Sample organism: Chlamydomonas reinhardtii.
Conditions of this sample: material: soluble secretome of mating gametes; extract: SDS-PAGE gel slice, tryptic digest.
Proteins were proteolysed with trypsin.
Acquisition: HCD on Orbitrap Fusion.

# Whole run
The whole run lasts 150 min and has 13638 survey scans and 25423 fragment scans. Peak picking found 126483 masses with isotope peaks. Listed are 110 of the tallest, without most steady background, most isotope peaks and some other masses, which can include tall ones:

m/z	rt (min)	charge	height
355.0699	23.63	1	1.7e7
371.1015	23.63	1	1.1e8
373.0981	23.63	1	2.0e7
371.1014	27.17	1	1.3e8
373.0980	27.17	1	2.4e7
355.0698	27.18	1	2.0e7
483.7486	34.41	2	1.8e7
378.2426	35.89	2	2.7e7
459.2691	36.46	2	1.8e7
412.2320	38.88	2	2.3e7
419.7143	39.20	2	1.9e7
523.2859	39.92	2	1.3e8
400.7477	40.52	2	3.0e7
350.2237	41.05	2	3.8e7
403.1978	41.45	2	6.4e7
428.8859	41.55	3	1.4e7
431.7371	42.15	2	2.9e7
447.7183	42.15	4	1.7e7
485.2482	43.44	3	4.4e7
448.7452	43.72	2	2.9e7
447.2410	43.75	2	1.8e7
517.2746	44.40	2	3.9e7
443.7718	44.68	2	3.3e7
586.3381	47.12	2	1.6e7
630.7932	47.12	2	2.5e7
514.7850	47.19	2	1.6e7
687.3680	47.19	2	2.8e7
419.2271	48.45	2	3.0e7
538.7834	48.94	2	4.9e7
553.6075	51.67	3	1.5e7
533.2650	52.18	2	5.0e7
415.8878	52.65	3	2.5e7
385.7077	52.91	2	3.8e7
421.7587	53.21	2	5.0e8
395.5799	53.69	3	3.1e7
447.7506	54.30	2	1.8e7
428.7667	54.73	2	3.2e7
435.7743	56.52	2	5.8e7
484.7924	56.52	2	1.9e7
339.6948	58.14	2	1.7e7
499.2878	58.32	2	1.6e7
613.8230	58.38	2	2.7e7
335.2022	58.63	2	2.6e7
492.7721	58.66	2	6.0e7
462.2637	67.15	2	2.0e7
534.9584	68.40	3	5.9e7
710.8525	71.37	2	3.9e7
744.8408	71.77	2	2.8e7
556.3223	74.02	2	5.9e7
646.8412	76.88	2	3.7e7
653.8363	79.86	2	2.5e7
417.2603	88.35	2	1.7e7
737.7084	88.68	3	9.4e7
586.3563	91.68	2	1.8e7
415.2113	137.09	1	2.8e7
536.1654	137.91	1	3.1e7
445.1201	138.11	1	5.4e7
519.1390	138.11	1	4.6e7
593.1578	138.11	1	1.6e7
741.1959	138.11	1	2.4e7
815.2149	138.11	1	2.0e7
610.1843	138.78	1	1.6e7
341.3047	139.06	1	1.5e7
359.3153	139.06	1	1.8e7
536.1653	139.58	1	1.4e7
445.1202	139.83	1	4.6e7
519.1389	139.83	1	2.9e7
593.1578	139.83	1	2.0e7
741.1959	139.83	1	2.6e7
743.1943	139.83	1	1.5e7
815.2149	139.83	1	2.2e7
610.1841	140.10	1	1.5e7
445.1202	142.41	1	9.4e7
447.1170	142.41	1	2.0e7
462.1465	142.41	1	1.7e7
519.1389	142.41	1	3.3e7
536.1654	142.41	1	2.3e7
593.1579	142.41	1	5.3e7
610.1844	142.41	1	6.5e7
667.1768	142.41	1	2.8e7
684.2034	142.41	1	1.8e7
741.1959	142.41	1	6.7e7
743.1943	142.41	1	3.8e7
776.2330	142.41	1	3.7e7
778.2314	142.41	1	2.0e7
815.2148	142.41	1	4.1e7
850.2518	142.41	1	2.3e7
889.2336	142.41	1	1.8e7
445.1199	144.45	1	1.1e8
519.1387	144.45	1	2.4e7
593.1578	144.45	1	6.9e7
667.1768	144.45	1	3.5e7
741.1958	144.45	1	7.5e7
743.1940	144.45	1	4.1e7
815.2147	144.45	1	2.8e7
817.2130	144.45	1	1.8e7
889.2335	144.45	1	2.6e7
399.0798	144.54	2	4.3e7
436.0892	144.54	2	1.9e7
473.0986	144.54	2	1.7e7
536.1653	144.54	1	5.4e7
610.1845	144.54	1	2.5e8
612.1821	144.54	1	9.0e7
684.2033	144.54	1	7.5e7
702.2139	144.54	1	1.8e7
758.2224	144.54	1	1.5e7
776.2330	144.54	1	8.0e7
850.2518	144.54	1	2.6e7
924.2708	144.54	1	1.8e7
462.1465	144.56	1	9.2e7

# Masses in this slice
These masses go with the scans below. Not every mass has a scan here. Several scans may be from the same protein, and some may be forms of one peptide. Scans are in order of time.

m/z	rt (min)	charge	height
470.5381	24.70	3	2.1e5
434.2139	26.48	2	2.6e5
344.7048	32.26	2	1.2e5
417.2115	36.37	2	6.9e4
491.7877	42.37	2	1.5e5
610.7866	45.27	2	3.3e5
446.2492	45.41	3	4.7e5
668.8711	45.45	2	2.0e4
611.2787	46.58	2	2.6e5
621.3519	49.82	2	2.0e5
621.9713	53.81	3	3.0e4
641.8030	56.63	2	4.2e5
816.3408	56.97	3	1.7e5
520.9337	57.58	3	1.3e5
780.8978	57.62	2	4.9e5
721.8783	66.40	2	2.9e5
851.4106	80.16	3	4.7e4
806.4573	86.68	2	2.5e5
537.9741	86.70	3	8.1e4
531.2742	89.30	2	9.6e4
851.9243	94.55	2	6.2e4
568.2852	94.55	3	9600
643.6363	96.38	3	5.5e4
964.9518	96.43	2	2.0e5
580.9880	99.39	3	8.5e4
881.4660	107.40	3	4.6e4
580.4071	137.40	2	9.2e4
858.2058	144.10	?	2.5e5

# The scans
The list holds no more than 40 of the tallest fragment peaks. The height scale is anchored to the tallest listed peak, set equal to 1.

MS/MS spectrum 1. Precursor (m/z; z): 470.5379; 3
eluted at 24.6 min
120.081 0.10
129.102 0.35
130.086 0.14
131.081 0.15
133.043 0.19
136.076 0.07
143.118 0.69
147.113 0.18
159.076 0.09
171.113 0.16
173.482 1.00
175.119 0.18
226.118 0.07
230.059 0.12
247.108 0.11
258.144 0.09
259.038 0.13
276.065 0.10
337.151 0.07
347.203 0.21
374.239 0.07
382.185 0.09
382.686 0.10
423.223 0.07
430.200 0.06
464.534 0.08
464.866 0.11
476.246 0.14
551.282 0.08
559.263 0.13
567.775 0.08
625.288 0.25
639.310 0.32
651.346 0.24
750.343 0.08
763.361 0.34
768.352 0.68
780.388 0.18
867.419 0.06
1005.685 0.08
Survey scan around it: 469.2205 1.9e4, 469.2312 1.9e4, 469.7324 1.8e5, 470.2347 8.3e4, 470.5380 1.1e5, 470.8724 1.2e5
Candidates, best first:
1) C(cam)DQDKPDQFEK (99%)
From: Intraflagellar transport protein 25 (IFT25, B8LIX8)
Fragment matches: 120.081 [F immonium] | 129.102 [y1-H2O+] | 130.086 [y1-NH3+] | 133.043 [a1+] | 147.113 [y1+] | 258.144 [y2-H2O+] | 276.065 [b2+] | 382.185 [y6++] | 423.223 [y3+] | 464.534 [prec-H2O+++] | 464.866 [prec-NH3+++] | 551.282 [y4+] | 559.263 [y9-NH3++] | 567.775 [y9++] | 625.288 [y10++] | 763.361 [y6+]
Likely also present: AVEYETAR, 2+, precursor 469.73. Ions: 171.113 [b2+] | 175.119 [y1+] | 347.203 [y3+] | 476.246 [y4+] | 639.310 [y5+] | 768.352 [y6+] | 867.419 [y7+]

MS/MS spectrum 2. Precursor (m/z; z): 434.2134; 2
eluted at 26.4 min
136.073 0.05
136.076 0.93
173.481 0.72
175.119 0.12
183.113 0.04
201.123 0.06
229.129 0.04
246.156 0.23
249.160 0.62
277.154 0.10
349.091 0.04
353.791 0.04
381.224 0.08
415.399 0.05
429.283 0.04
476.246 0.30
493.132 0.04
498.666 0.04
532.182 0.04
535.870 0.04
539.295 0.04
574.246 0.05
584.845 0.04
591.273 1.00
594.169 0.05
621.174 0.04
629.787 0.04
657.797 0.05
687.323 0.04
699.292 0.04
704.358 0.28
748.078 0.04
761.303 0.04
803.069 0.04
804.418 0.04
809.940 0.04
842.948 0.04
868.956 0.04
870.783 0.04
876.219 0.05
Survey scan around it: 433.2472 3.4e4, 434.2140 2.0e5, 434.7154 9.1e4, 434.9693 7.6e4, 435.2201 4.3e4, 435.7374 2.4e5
Candidates, best first:
1) YLDTEAR (99%)
From: Calcineurin-like phosphoesterase domain-containing protein (CHLRE_03g185200v5, A8IRJ2)
Fragment matches: 136.076 [Y immonium] | 175.119 [y1+] | 229.129 [y2-NH3+] | 246.156 [y2+] | 249.160 [a2+] | 277.154 [b2+] | 476.246 [y4+] | 574.246 [y5-NH3+] | 591.273 [y5+] | 687.323 [y6-NH3+] | 704.358 [y6+]

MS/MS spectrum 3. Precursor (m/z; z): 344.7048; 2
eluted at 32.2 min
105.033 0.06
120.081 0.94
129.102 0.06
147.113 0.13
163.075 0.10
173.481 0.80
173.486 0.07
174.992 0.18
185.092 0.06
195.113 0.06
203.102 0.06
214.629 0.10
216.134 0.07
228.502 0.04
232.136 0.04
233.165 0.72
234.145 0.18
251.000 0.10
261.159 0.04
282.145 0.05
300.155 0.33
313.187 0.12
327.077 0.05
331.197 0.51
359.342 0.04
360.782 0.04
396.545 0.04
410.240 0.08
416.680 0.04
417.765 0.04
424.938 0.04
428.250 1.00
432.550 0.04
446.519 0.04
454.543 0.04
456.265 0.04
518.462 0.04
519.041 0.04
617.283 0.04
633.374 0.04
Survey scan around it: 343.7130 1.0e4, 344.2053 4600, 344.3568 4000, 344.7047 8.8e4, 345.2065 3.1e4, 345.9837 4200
Candidates, best first: unassigned

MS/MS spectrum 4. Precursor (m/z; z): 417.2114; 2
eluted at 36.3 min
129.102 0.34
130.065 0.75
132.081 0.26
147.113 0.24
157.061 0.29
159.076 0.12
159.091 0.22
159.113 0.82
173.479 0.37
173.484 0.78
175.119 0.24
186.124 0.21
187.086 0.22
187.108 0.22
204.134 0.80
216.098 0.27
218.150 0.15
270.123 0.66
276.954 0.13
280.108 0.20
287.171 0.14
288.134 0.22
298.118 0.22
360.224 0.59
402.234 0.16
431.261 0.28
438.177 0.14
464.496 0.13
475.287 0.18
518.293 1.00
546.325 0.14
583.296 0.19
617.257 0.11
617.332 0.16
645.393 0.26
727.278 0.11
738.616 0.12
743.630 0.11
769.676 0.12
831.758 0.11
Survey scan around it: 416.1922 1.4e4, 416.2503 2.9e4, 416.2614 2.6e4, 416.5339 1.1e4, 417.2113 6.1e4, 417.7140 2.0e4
Candidates, best first:
1) EWSAGVGK (98%)
From: Thiol methyltransferase 2 (CHLRE_04g215600v5, A0A2K3DTR3)
Fragment matches: 129.102 [y1-H2O+] | 147.113 [y1+] | 159.091 [W immonium] | 186.124 [y2-H2O+] | 187.108 [y2-NH3+] | 204.134 [y2+] | 216.098 [int SAG] | 288.134 [a2+] | 298.118 [b2-H2O+] | 360.224 [y4+] | 431.261 [y5+] | 518.293 [y6+]

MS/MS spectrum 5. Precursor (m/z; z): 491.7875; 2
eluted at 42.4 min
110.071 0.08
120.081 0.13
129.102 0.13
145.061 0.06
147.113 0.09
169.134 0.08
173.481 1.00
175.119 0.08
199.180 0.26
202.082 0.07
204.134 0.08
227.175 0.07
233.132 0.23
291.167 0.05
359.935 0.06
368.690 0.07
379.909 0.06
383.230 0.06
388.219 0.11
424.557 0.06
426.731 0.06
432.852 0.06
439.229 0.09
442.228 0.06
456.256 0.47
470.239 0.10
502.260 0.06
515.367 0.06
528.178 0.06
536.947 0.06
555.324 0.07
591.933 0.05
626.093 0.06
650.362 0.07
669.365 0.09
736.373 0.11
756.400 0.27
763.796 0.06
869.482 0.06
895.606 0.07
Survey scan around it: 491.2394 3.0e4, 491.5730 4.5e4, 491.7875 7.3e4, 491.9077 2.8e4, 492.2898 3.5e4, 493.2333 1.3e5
Candidates, best first:
1) LLSNVPPSR (99%)
From: ribose-phosphate diphosphokinase (CHLRE_09g394550v5, A0A2K3DD97)
Fragment matches: 175.119 [y1+] | 199.180 [a2+] | 227.175 [b2+] | 426.731 [y8-NH3++] | 439.229 [y4-NH3+] | 456.256 [y4+] | 555.324 [y5+] | 669.365 [y6+] | 756.400 [y7+] | 869.482 [y8+]

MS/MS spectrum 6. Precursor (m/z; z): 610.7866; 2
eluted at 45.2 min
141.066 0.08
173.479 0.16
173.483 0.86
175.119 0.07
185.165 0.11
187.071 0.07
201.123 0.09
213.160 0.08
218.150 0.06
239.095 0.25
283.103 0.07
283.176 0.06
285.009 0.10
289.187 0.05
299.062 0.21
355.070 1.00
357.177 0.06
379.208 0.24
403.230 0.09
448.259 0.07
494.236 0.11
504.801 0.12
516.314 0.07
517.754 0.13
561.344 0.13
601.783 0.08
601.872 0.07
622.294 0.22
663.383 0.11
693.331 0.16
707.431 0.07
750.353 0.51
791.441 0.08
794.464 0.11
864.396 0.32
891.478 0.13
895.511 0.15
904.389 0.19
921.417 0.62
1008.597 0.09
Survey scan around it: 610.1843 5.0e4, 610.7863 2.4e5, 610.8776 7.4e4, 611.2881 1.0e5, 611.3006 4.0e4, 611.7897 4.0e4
Candidates, best first:
1) ADLGNGAQDGFR (99%)
From: ribose-phosphate diphosphokinase (CHLRE_09g394550v5, A0A2K3DD97)
Fragment matches: 175.119 [y1+] | 187.071 [b2+] | 357.177 [b4+] | 379.208 [y3+] | 494.236 [y4+] | 517.754 [y10++] | 601.783 [prec-H2O++] | 622.294 [y5+] | 693.331 [y6+] | 750.353 [y7+] | 864.396 [y8+] | 904.389 [y9-NH3+] | 921.417 [y9+]

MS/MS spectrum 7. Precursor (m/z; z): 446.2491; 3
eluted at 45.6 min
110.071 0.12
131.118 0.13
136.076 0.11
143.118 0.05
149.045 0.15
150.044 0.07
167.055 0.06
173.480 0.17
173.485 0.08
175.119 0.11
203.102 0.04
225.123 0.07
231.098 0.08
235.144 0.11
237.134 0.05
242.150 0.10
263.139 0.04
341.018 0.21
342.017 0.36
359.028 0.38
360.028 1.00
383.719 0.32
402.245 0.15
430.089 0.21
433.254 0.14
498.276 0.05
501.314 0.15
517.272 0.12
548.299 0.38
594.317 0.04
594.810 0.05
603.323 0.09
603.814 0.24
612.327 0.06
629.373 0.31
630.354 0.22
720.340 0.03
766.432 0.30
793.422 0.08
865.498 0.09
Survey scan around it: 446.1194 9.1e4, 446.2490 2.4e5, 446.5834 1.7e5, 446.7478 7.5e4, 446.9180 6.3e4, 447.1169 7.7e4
Candidates, best first:
1) LQTEVHQVNIR (99%)
From: Intraflagellar transport protein 25 (IFT25, B8LIX8)
Fragment matches: 110.071 [H immonium] | 175.119 [y1+] | 203.102 [int TE-CO] | 225.123 [b2-NH3+] | 231.098 [int TE] | 237.134 [int VH] | 242.150 [b2+] | 383.719 [y6++] | 402.245 [y3+] | 433.254 [y7++] | 501.314 [y4+] | 548.299 [y9++] | 603.323 [y10-H2O++] | 603.814 [y10-NH3++] | 612.327 [y10++] | 629.373 [y5+] | 766.432 [y6+] | 865.498 [y7+]

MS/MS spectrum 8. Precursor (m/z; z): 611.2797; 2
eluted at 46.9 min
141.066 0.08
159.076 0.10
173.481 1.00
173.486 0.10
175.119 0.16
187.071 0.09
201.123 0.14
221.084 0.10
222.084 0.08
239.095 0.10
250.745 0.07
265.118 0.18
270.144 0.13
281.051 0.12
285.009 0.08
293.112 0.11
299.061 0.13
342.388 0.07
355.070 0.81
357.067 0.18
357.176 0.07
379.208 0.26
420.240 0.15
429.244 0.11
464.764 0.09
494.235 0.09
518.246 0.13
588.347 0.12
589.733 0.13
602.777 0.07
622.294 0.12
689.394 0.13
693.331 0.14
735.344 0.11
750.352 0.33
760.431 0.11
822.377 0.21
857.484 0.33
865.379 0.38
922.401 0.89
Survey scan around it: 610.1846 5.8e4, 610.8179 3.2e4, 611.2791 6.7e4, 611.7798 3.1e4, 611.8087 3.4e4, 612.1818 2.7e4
Relative to scan 6, the neutral mass is about 0.99 Da heavier. Shared peaks include scan 6's b2+, b4+, y1+, y3+, y4+, y5+, y6+ and y7+. Shifted by that mass, divided by the ion's charge: scan 6's y8+ to 865.379, y9+ to 922.401, y10++ to 518.246.
Candidates, best first:
1) ADLGN(deam)GAQDGFR (99%)
From: ribose-phosphate diphosphokinase (CHLRE_09g394550v5, A0A2K3DD97)
Fragment matches: 159.076 [a2+] | 175.119 [y1+] | 187.071 [b2+] | 357.176 [b4+] | 379.208 [y3+] | 494.235 [y4+] | 518.246 [y10++] | 622.294 [y5+] | 693.331 [y6+] | 750.352 [y7+] | 865.379 [y8+] | 922.401 [y9+]

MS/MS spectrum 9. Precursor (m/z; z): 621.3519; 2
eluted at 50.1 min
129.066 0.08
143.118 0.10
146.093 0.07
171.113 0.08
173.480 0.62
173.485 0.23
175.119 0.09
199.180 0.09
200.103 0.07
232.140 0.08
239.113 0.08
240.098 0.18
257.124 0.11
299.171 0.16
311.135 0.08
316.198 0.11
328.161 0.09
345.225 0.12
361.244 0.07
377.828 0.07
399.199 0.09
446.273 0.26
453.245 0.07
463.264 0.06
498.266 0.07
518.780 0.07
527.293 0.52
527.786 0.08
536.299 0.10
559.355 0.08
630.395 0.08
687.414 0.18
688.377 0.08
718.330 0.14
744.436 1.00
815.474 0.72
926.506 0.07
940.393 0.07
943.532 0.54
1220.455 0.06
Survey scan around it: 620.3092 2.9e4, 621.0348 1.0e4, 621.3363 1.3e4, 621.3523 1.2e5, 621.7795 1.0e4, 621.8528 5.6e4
Candidates, best first:
1) VAQQAGGAITLGR (99%)
From: ribose-phosphate diphosphokinase (CHLRE_09g394550v5, A0A2K3DD97)
Fragment matches: 129.066 [int AG] | 143.118 [a2+] | 171.113 [b2+] | 175.119 [y1+] | 200.103 [int AQ] | 232.140 [y2+] | 257.124 [int QQ] | 299.171 [b3+] | 328.161 [int AQQ] | 345.225 [y3+] | 399.199 [int AQQA] | 446.273 [y4+] | 463.264 [y10-H2O++] | 498.266 [b5+] | 527.293 [y11-H2O++] | 527.786 [y11-NH3++] | 536.299 [y11++] | 559.355 [y5+] | 630.395 [y6+] | 687.414 [y7+] | 744.436 [y8+] | 815.474 [y9+] | 926.506 [y10-NH3+] | 943.532 [y10+]

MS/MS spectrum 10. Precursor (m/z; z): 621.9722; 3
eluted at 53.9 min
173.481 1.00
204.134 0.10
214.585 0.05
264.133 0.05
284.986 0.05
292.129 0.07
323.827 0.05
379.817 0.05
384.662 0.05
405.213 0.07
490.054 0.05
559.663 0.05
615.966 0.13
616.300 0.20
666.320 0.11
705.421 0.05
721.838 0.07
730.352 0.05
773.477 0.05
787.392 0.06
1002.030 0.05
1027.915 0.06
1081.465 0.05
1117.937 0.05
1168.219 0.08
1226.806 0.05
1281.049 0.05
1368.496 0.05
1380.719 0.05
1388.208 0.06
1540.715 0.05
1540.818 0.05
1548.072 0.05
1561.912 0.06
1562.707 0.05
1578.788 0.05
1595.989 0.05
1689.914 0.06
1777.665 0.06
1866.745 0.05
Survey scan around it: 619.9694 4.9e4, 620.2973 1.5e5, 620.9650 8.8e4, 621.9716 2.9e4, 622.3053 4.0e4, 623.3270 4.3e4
Candidates, best first:
1) QYIQDASGHQTFANVGK (55%)
From: Uncharacterized protein (CHLRE_03g206750v5, A0A2K3DYY4), if the peptide is right
Fragment matches: 204.134 [y2+] | 264.133 [a2+] | 292.129 [b2+] | 405.213 [b3+] | 615.966 [prec-H2O+++] | 616.300 [prec-NH3+++] | 666.320 [y13++] | 721.838 [y14-NH3++] | 730.352 [y14++]

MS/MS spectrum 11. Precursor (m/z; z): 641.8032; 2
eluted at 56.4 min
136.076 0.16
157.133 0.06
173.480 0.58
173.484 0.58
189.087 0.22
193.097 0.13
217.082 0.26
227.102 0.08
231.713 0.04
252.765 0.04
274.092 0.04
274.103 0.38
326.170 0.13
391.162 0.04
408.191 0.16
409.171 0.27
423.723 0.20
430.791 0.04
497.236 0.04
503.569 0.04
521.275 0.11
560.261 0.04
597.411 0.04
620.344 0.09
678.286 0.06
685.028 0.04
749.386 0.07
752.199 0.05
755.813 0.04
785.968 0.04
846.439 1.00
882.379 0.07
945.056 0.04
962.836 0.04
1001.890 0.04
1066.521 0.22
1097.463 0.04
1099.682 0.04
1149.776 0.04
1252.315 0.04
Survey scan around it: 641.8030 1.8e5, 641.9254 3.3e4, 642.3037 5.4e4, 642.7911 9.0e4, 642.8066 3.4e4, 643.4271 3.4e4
Candidates, best first:
1) SEGYPEVIC(cam)TK (99%)
From: ribose-phosphate diphosphokinase (CHLRE_09g394550v5, A0A2K3DD97)
Fragment matches: 136.076 [Y immonium] | 189.087 [a2+] | 217.082 [b2+] | 227.102 [int PE] | 274.103 [b3+] | 326.170 [int PEV] | 391.162 [y3-NH3+] | 408.191 [y3+] | 423.723 [y7++] | 521.275 [y4+] | 620.344 [y5+] | 749.386 [y6+] | 846.439 [y7+] | 1066.521 [y9+]

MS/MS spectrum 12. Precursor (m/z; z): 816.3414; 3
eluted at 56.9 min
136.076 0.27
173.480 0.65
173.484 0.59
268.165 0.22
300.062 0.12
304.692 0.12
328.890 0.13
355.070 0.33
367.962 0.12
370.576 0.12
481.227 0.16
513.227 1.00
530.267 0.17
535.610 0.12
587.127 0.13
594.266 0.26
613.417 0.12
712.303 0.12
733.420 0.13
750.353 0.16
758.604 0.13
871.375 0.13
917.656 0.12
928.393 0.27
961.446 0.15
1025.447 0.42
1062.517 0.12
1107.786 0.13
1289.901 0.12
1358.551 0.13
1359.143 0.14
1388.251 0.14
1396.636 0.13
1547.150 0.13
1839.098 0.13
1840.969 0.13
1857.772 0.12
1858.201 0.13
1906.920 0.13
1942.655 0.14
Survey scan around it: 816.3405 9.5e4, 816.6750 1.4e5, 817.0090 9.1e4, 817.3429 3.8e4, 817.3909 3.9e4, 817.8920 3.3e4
Candidates, best first:
1) VSVVGGDDDGGGYDEPGGGYGSM(ox)QR (60%)
From: Intraflagellar transport protein 25 (IFT25, B8LIX8), if the peptide is right
Fragment matches: 136.076 [Y immonium] | 268.165 [b3-H2O+] | 481.227 [y10-CH4SO++] | 513.227 [y10++] | 530.267 [y5-CH4SO+] | 594.266 [y5+] | 750.353 [y7-CH4SO+] | 871.375 [y8+] | 928.393 [y9+] | 961.446 [y10-CH4SO+] | 1025.447 [y10+]

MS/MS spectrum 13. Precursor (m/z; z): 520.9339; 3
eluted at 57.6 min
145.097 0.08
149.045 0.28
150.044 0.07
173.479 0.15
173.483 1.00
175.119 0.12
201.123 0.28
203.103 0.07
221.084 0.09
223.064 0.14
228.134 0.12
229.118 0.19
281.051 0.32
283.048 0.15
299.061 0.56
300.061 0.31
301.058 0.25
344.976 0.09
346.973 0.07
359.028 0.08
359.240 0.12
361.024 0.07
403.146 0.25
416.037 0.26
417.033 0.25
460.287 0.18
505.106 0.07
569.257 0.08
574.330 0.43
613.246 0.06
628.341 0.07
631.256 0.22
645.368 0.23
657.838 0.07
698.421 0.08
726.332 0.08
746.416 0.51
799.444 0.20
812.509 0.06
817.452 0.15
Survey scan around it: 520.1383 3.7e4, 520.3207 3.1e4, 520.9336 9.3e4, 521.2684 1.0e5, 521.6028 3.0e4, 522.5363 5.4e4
Candidates, best first:
1) VETEGDIATANTLAR (99%)
From: ribose-phosphate diphosphokinase (CHLRE_09g394550v5, A0A2K3DD97)
Fragment matches: 175.119 [y1+] | 201.123 [a2+] | 229.118 [b2+] | 359.240 [y3+] | 403.146 [int TEGD] | 460.287 [y4+] | 574.330 [y5+] | 613.246 [b6-H2O+] | 628.341 [y6-NH3+] | 631.256 [b6+] | 645.368 [y6+] | 657.838 [y13-H2O++] | 726.332 [b7-H2O+] | 746.416 [y7+] | 799.444 [y8-H2O+] | 817.452 [y8+]

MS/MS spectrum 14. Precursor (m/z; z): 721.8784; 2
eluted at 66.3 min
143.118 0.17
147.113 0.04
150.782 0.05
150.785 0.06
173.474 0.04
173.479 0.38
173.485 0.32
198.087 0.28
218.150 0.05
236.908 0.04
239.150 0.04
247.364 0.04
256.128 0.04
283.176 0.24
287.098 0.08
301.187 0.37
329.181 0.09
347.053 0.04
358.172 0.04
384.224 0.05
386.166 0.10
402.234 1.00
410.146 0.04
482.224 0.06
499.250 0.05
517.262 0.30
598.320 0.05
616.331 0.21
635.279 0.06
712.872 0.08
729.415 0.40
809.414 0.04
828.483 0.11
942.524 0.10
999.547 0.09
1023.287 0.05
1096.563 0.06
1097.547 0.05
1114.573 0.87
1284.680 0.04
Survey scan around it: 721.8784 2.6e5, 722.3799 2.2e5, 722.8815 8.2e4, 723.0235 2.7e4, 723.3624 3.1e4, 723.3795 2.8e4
Candidates, best first: unidentified

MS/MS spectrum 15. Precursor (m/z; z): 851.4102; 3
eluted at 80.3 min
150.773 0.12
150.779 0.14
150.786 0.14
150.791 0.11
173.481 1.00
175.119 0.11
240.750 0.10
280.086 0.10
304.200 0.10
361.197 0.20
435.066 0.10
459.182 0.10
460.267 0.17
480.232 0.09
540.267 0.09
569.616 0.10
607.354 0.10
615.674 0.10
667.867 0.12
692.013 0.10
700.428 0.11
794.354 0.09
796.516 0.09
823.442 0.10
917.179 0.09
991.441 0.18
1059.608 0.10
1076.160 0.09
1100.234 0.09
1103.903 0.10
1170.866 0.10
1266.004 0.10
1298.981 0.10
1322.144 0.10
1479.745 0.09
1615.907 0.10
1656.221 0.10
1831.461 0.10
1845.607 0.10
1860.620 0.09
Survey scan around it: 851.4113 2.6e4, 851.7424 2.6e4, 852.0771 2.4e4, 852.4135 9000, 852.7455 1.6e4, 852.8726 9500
Candidates, best first:
1) LVVGHTPQLGGVNC(cam)EC(cam)ENQVWR (90%)
From: Calcineurin-like phosphoesterase domain-containing protein (CHLRE_03g185200v5, A8IRJ2)
Fragment matches: 175.119 [y1+] | 361.197 [y2+] | 460.267 [y3+] | 607.354 [b6+] | 991.441 [y7+]

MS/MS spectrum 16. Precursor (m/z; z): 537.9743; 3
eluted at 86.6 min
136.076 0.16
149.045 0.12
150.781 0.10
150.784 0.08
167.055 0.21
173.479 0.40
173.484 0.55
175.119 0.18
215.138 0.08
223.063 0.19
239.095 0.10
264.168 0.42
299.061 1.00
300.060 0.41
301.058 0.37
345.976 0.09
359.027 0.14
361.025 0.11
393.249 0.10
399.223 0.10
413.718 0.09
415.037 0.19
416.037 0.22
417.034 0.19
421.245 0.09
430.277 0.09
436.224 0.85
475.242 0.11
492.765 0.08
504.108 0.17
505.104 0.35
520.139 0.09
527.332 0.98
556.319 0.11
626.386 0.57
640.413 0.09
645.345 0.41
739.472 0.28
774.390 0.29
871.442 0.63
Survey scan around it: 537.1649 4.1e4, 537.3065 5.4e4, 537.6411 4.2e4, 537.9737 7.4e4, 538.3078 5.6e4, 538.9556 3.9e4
Candidates, best first:
1) ITTNIEATQIPAALR (90%)
From: ribose-phosphate diphosphokinase (CHLRE_09g394550v5, A0A2K3DD97)
Fragment matches: 175.119 [y1+] | 215.138 [b2+] | 264.168 [y5++] | 430.277 [y4+] | 527.332 [y5+] | 640.413 [y6+]
Likely also present: KGDLLVLPEGIYHR, 3+, precursor 537.31. Ions: 475.242 [y3+] | 626.386 [b6+] | 645.345 [y5+] | 739.472 [b7+] | 774.390 [y6+] | 871.442 [y7+]

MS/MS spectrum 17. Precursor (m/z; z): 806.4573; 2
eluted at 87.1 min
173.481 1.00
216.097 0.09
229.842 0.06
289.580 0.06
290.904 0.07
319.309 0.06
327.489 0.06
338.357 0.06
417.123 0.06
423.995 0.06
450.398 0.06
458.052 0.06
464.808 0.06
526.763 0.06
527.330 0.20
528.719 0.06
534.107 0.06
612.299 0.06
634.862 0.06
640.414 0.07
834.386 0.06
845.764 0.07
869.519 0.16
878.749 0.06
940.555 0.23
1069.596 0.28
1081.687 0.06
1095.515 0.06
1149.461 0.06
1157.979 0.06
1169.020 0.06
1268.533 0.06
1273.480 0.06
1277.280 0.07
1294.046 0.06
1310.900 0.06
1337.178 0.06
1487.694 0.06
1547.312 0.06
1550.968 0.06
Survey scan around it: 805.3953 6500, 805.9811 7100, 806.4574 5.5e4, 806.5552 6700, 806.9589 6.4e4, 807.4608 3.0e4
Candidates, best first:
1) ITTNIEATQIPAALR (90%)
From: ribose-phosphate diphosphokinase (CHLRE_09g394550v5, A0A2K3DD97)
Fragment matches: 527.330 [y5+] | 640.414 [y6+] | 869.519 [y8+] | 940.555 [y9+] | 1069.596 [y10+]

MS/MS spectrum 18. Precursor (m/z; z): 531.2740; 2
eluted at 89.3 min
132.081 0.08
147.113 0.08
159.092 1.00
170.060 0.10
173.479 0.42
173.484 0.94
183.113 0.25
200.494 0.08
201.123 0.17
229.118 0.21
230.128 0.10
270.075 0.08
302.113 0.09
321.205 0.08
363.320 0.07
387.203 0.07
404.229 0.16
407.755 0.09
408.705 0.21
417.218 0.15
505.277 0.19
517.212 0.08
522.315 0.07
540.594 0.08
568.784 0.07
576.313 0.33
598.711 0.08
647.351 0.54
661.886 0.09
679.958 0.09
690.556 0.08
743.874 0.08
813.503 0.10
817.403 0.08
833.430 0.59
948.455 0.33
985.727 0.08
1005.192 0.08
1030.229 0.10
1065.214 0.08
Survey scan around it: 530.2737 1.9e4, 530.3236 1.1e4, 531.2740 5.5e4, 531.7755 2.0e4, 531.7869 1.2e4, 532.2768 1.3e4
Candidates, best first:
1) LDWAATWAK (99%)
From: Thiol methyltransferase 2 (CHLRE_04g215600v5, A0A2K3DTR3)
Fragment matches: 147.113 [y1+] | 159.092 [W immonium] | 201.123 [a2+] | 229.118 [b2+] | 302.113 [int DW] | 387.203 [a3+] | 404.229 [y3+] | 408.705 [y7-NH3++] | 417.218 [y7++] | 505.277 [y4+] | 576.313 [y5+] | 647.351 [y6+] | 833.430 [y7+] | 948.455 [y8+]

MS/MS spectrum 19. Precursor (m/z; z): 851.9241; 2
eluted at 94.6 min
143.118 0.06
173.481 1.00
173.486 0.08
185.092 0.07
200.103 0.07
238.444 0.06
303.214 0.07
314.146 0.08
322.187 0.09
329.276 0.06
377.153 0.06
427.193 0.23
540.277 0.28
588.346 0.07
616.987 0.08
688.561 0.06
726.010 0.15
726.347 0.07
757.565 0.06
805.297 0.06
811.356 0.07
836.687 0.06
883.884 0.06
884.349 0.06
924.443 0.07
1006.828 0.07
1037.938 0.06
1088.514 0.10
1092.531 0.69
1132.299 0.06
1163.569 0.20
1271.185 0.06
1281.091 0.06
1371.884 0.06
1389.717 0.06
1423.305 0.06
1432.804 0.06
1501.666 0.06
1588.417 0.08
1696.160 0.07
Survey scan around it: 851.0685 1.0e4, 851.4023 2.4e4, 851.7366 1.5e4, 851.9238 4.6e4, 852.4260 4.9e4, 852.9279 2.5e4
Candidates, best first:
1) (ac)-AAQNLAPALSTGEDFR (90%)
From: ribose-phosphate diphosphokinase (CHLRE_09g394550v5, A0A2K3DD97)
Fragment matches: 185.092 [b2+] | 314.146 [int AQN] | 322.187 [y2+] | 427.193 [b4+] | 540.277 [b5+] | 811.356 [y7+] | 924.443 [y8+] | 1092.531 [y10+] | 1163.569 [y11+]

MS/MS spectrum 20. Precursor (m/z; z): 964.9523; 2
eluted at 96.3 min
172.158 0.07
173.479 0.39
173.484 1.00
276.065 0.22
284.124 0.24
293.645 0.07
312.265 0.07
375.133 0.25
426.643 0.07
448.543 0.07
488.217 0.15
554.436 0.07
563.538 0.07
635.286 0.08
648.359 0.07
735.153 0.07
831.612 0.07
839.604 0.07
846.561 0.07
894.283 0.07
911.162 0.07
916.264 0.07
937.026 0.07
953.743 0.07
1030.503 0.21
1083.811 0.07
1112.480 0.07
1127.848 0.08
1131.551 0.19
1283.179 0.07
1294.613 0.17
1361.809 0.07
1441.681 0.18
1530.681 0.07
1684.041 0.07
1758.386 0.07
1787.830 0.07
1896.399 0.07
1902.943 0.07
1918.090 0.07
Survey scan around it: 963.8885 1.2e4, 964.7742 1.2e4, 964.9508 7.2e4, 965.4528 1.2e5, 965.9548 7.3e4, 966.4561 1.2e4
Candidates, best first:
1) DC(cam)VLFYTPDTEELAQK (90%)
From: ribose-phosphate diphosphokinase (CHLRE_09g394550v5, A0A2K3DD97)
Fragment matches: 276.065 [b2+] | 375.133 [b3+] | 488.217 [b4+] | 635.286 [b5+] | 1030.503 [y9+] | 1131.551 [y10+] | 1294.613 [y11+] | 1441.681 [y12+]

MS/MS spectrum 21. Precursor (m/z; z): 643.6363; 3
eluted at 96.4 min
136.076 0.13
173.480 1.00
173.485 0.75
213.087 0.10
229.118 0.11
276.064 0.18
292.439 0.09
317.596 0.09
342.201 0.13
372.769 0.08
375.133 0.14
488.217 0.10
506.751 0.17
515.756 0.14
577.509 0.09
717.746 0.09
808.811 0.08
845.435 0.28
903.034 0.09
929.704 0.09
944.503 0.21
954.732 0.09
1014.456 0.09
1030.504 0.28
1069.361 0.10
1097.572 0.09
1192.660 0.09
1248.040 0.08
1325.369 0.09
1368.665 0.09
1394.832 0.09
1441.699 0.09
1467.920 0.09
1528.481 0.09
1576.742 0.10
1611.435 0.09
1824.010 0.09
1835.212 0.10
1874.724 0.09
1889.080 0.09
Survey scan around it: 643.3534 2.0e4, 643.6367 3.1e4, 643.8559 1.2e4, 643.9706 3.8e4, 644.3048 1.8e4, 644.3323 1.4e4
The same neutral mass as scan 20, at another charge and at about the same time. Recurring here: scan 20's b2+, b3+, b4+ and y9+.
Candidates, best first:
1) DC(cam)VLFYTPDTEELAQK (90%)
From: ribose-phosphate diphosphokinase (CHLRE_09g394550v5, A0A2K3DD97)
Fragment matches: 136.076 [Y immonium] | 276.064 [b2+] | 375.133 [b3+] | 488.217 [b4+] | 506.751 [y9-H2O++] | 515.756 [y9++] | 1030.504 [y9+]

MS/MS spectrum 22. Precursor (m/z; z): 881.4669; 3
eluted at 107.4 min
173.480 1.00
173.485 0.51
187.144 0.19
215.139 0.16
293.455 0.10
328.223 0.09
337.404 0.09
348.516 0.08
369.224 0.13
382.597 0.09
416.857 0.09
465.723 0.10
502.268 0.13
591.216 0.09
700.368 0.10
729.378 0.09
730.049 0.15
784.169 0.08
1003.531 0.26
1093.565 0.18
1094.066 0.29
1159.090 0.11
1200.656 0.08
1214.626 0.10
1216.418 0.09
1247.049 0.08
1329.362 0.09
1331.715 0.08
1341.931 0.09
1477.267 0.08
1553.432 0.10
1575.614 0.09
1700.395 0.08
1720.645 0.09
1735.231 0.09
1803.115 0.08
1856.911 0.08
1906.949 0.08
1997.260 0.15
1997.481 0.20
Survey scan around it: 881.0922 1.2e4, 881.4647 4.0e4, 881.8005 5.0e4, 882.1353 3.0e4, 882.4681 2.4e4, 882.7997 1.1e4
Candidates, best first:
1) TLLEPAGFEVVSEAPVPAELSHPPR (90%)
From: Thiol methyltransferase 2 (CHLRE_04g215600v5, A0A2K3DTR3)
Fragment matches: 187.144 [a2+] | 215.139 [b2+] | 328.223 [b3+] | 369.224 [y3+] | 502.268 [y9++] | 700.368 [y13++] | 1003.531 [y9+] | 1093.565 [y21++] | 1094.066 [y21++ isotope] | 1214.626 [y23++]

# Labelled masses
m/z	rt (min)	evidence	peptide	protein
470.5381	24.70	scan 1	C(cam)DQDKPDQFEK	IFT25
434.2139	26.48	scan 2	YLDTEAR	Calcineurin-like phosphoesterase domain-containing protein (A8IRJ2)
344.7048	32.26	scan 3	no label	-
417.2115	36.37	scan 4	EWSAGVGK	Thiol methyltransferase 2 (A0A2K3DTR3)
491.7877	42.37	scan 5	LLSNVPPSR	ribose-phosphate diphosphokinase (A0A2K3DD97)
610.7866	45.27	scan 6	ADLGNGAQDGFR	ribose-phosphate diphosphokinase (A0A2K3DD97)
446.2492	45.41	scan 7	LQTEVHQVNIR	IFT25
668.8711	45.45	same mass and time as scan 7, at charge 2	LQTEVHQVNIR	IFT25
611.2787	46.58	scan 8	ADLGN(deam)GAQDGFR	ribose-phosphate diphosphokinase (A0A2K3DD97)
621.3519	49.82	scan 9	VAQQAGGAITLGR	ribose-phosphate diphosphokinase (A0A2K3DD97)
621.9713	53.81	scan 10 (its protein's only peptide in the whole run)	QYIQDASGHQTFANVGK (uncertain)	Uncharacterized protein (A0A2K3DYY4), if the peptide is right (rests on one peptide)
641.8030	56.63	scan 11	SEGYPEVIC(cam)TK	ribose-phosphate diphosphokinase (A0A2K3DD97)
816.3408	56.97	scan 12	VSVVGGDDDGGGYDEPGGGYGSM(ox)QR (uncertain)	IFT25, if the peptide is right
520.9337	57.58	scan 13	VETEGDIATANTLAR	ribose-phosphate diphosphokinase (A0A2K3DD97)
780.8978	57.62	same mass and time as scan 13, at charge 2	VETEGDIATANTLAR	ribose-phosphate diphosphokinase (A0A2K3DD97)
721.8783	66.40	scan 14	no label	-
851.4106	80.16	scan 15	LVVGHTPQLGGVNC(cam)EC(cam)ENQVWR	Calcineurin-like phosphoesterase domain-containing protein (A8IRJ2)
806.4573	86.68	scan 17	ITTNIEATQIPAALR	ribose-phosphate diphosphokinase (A0A2K3DD97)
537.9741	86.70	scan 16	ITTNIEATQIPAALR	ribose-phosphate diphosphokinase (A0A2K3DD97)
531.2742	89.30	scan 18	LDWAATWAK	Thiol methyltransferase 2 (A0A2K3DTR3)
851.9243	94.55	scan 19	(ac)-AAQNLAPALSTGEDFR	ribose-phosphate diphosphokinase (A0A2K3DD97)
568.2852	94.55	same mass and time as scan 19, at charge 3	(ac)-AAQNLAPALSTGEDFR	ribose-phosphate diphosphokinase (A0A2K3DD97)
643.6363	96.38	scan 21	DC(cam)VLFYTPDTEELAQK	ribose-phosphate diphosphokinase (A0A2K3DD97)
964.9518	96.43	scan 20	DC(cam)VLFYTPDTEELAQK	ribose-phosphate diphosphokinase (A0A2K3DD97)
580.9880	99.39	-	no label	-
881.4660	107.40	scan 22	TLLEPAGFEVVSEAPVPAELSHPPR	Thiol methyltransferase 2 (A0A2K3DTR3)
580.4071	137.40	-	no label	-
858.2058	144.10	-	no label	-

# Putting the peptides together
- Scans 1 and 7: 2 peptides of Intraflagellar transport protein 25 (IFT25, B8LIX8). These scans cover residues 75-85 and 98-108 of its 189 residues. Scan 12 may belong here too.
- Scans 2 and 15: 2 peptides of Calcineurin-like phosphoesterase domain-containing protein (CHLRE_03g185200v5, A8IRJ2). These scans cover residues 166-172 and 339-360 of its 414 residues.
- Scans 4, 18 and 22: 3 peptides of Thiol methyltransferase 2 (CHLRE_04g215600v5, A0A2K3DTR3). These scans cover residues 34-41, 157-165 and 201-225 of its 237 residues.
- Scans 5, 6, 8, 9, 11, 13, 16, 17, 19, 20 and 21: 8 peptides of ribose-phosphate diphosphokinase (CHLRE_09g394550v5, A0A2K3DD97). These scans cover residues 2-32, 34-62, 133-156, 223-233 and 301-312 of its 348 residues.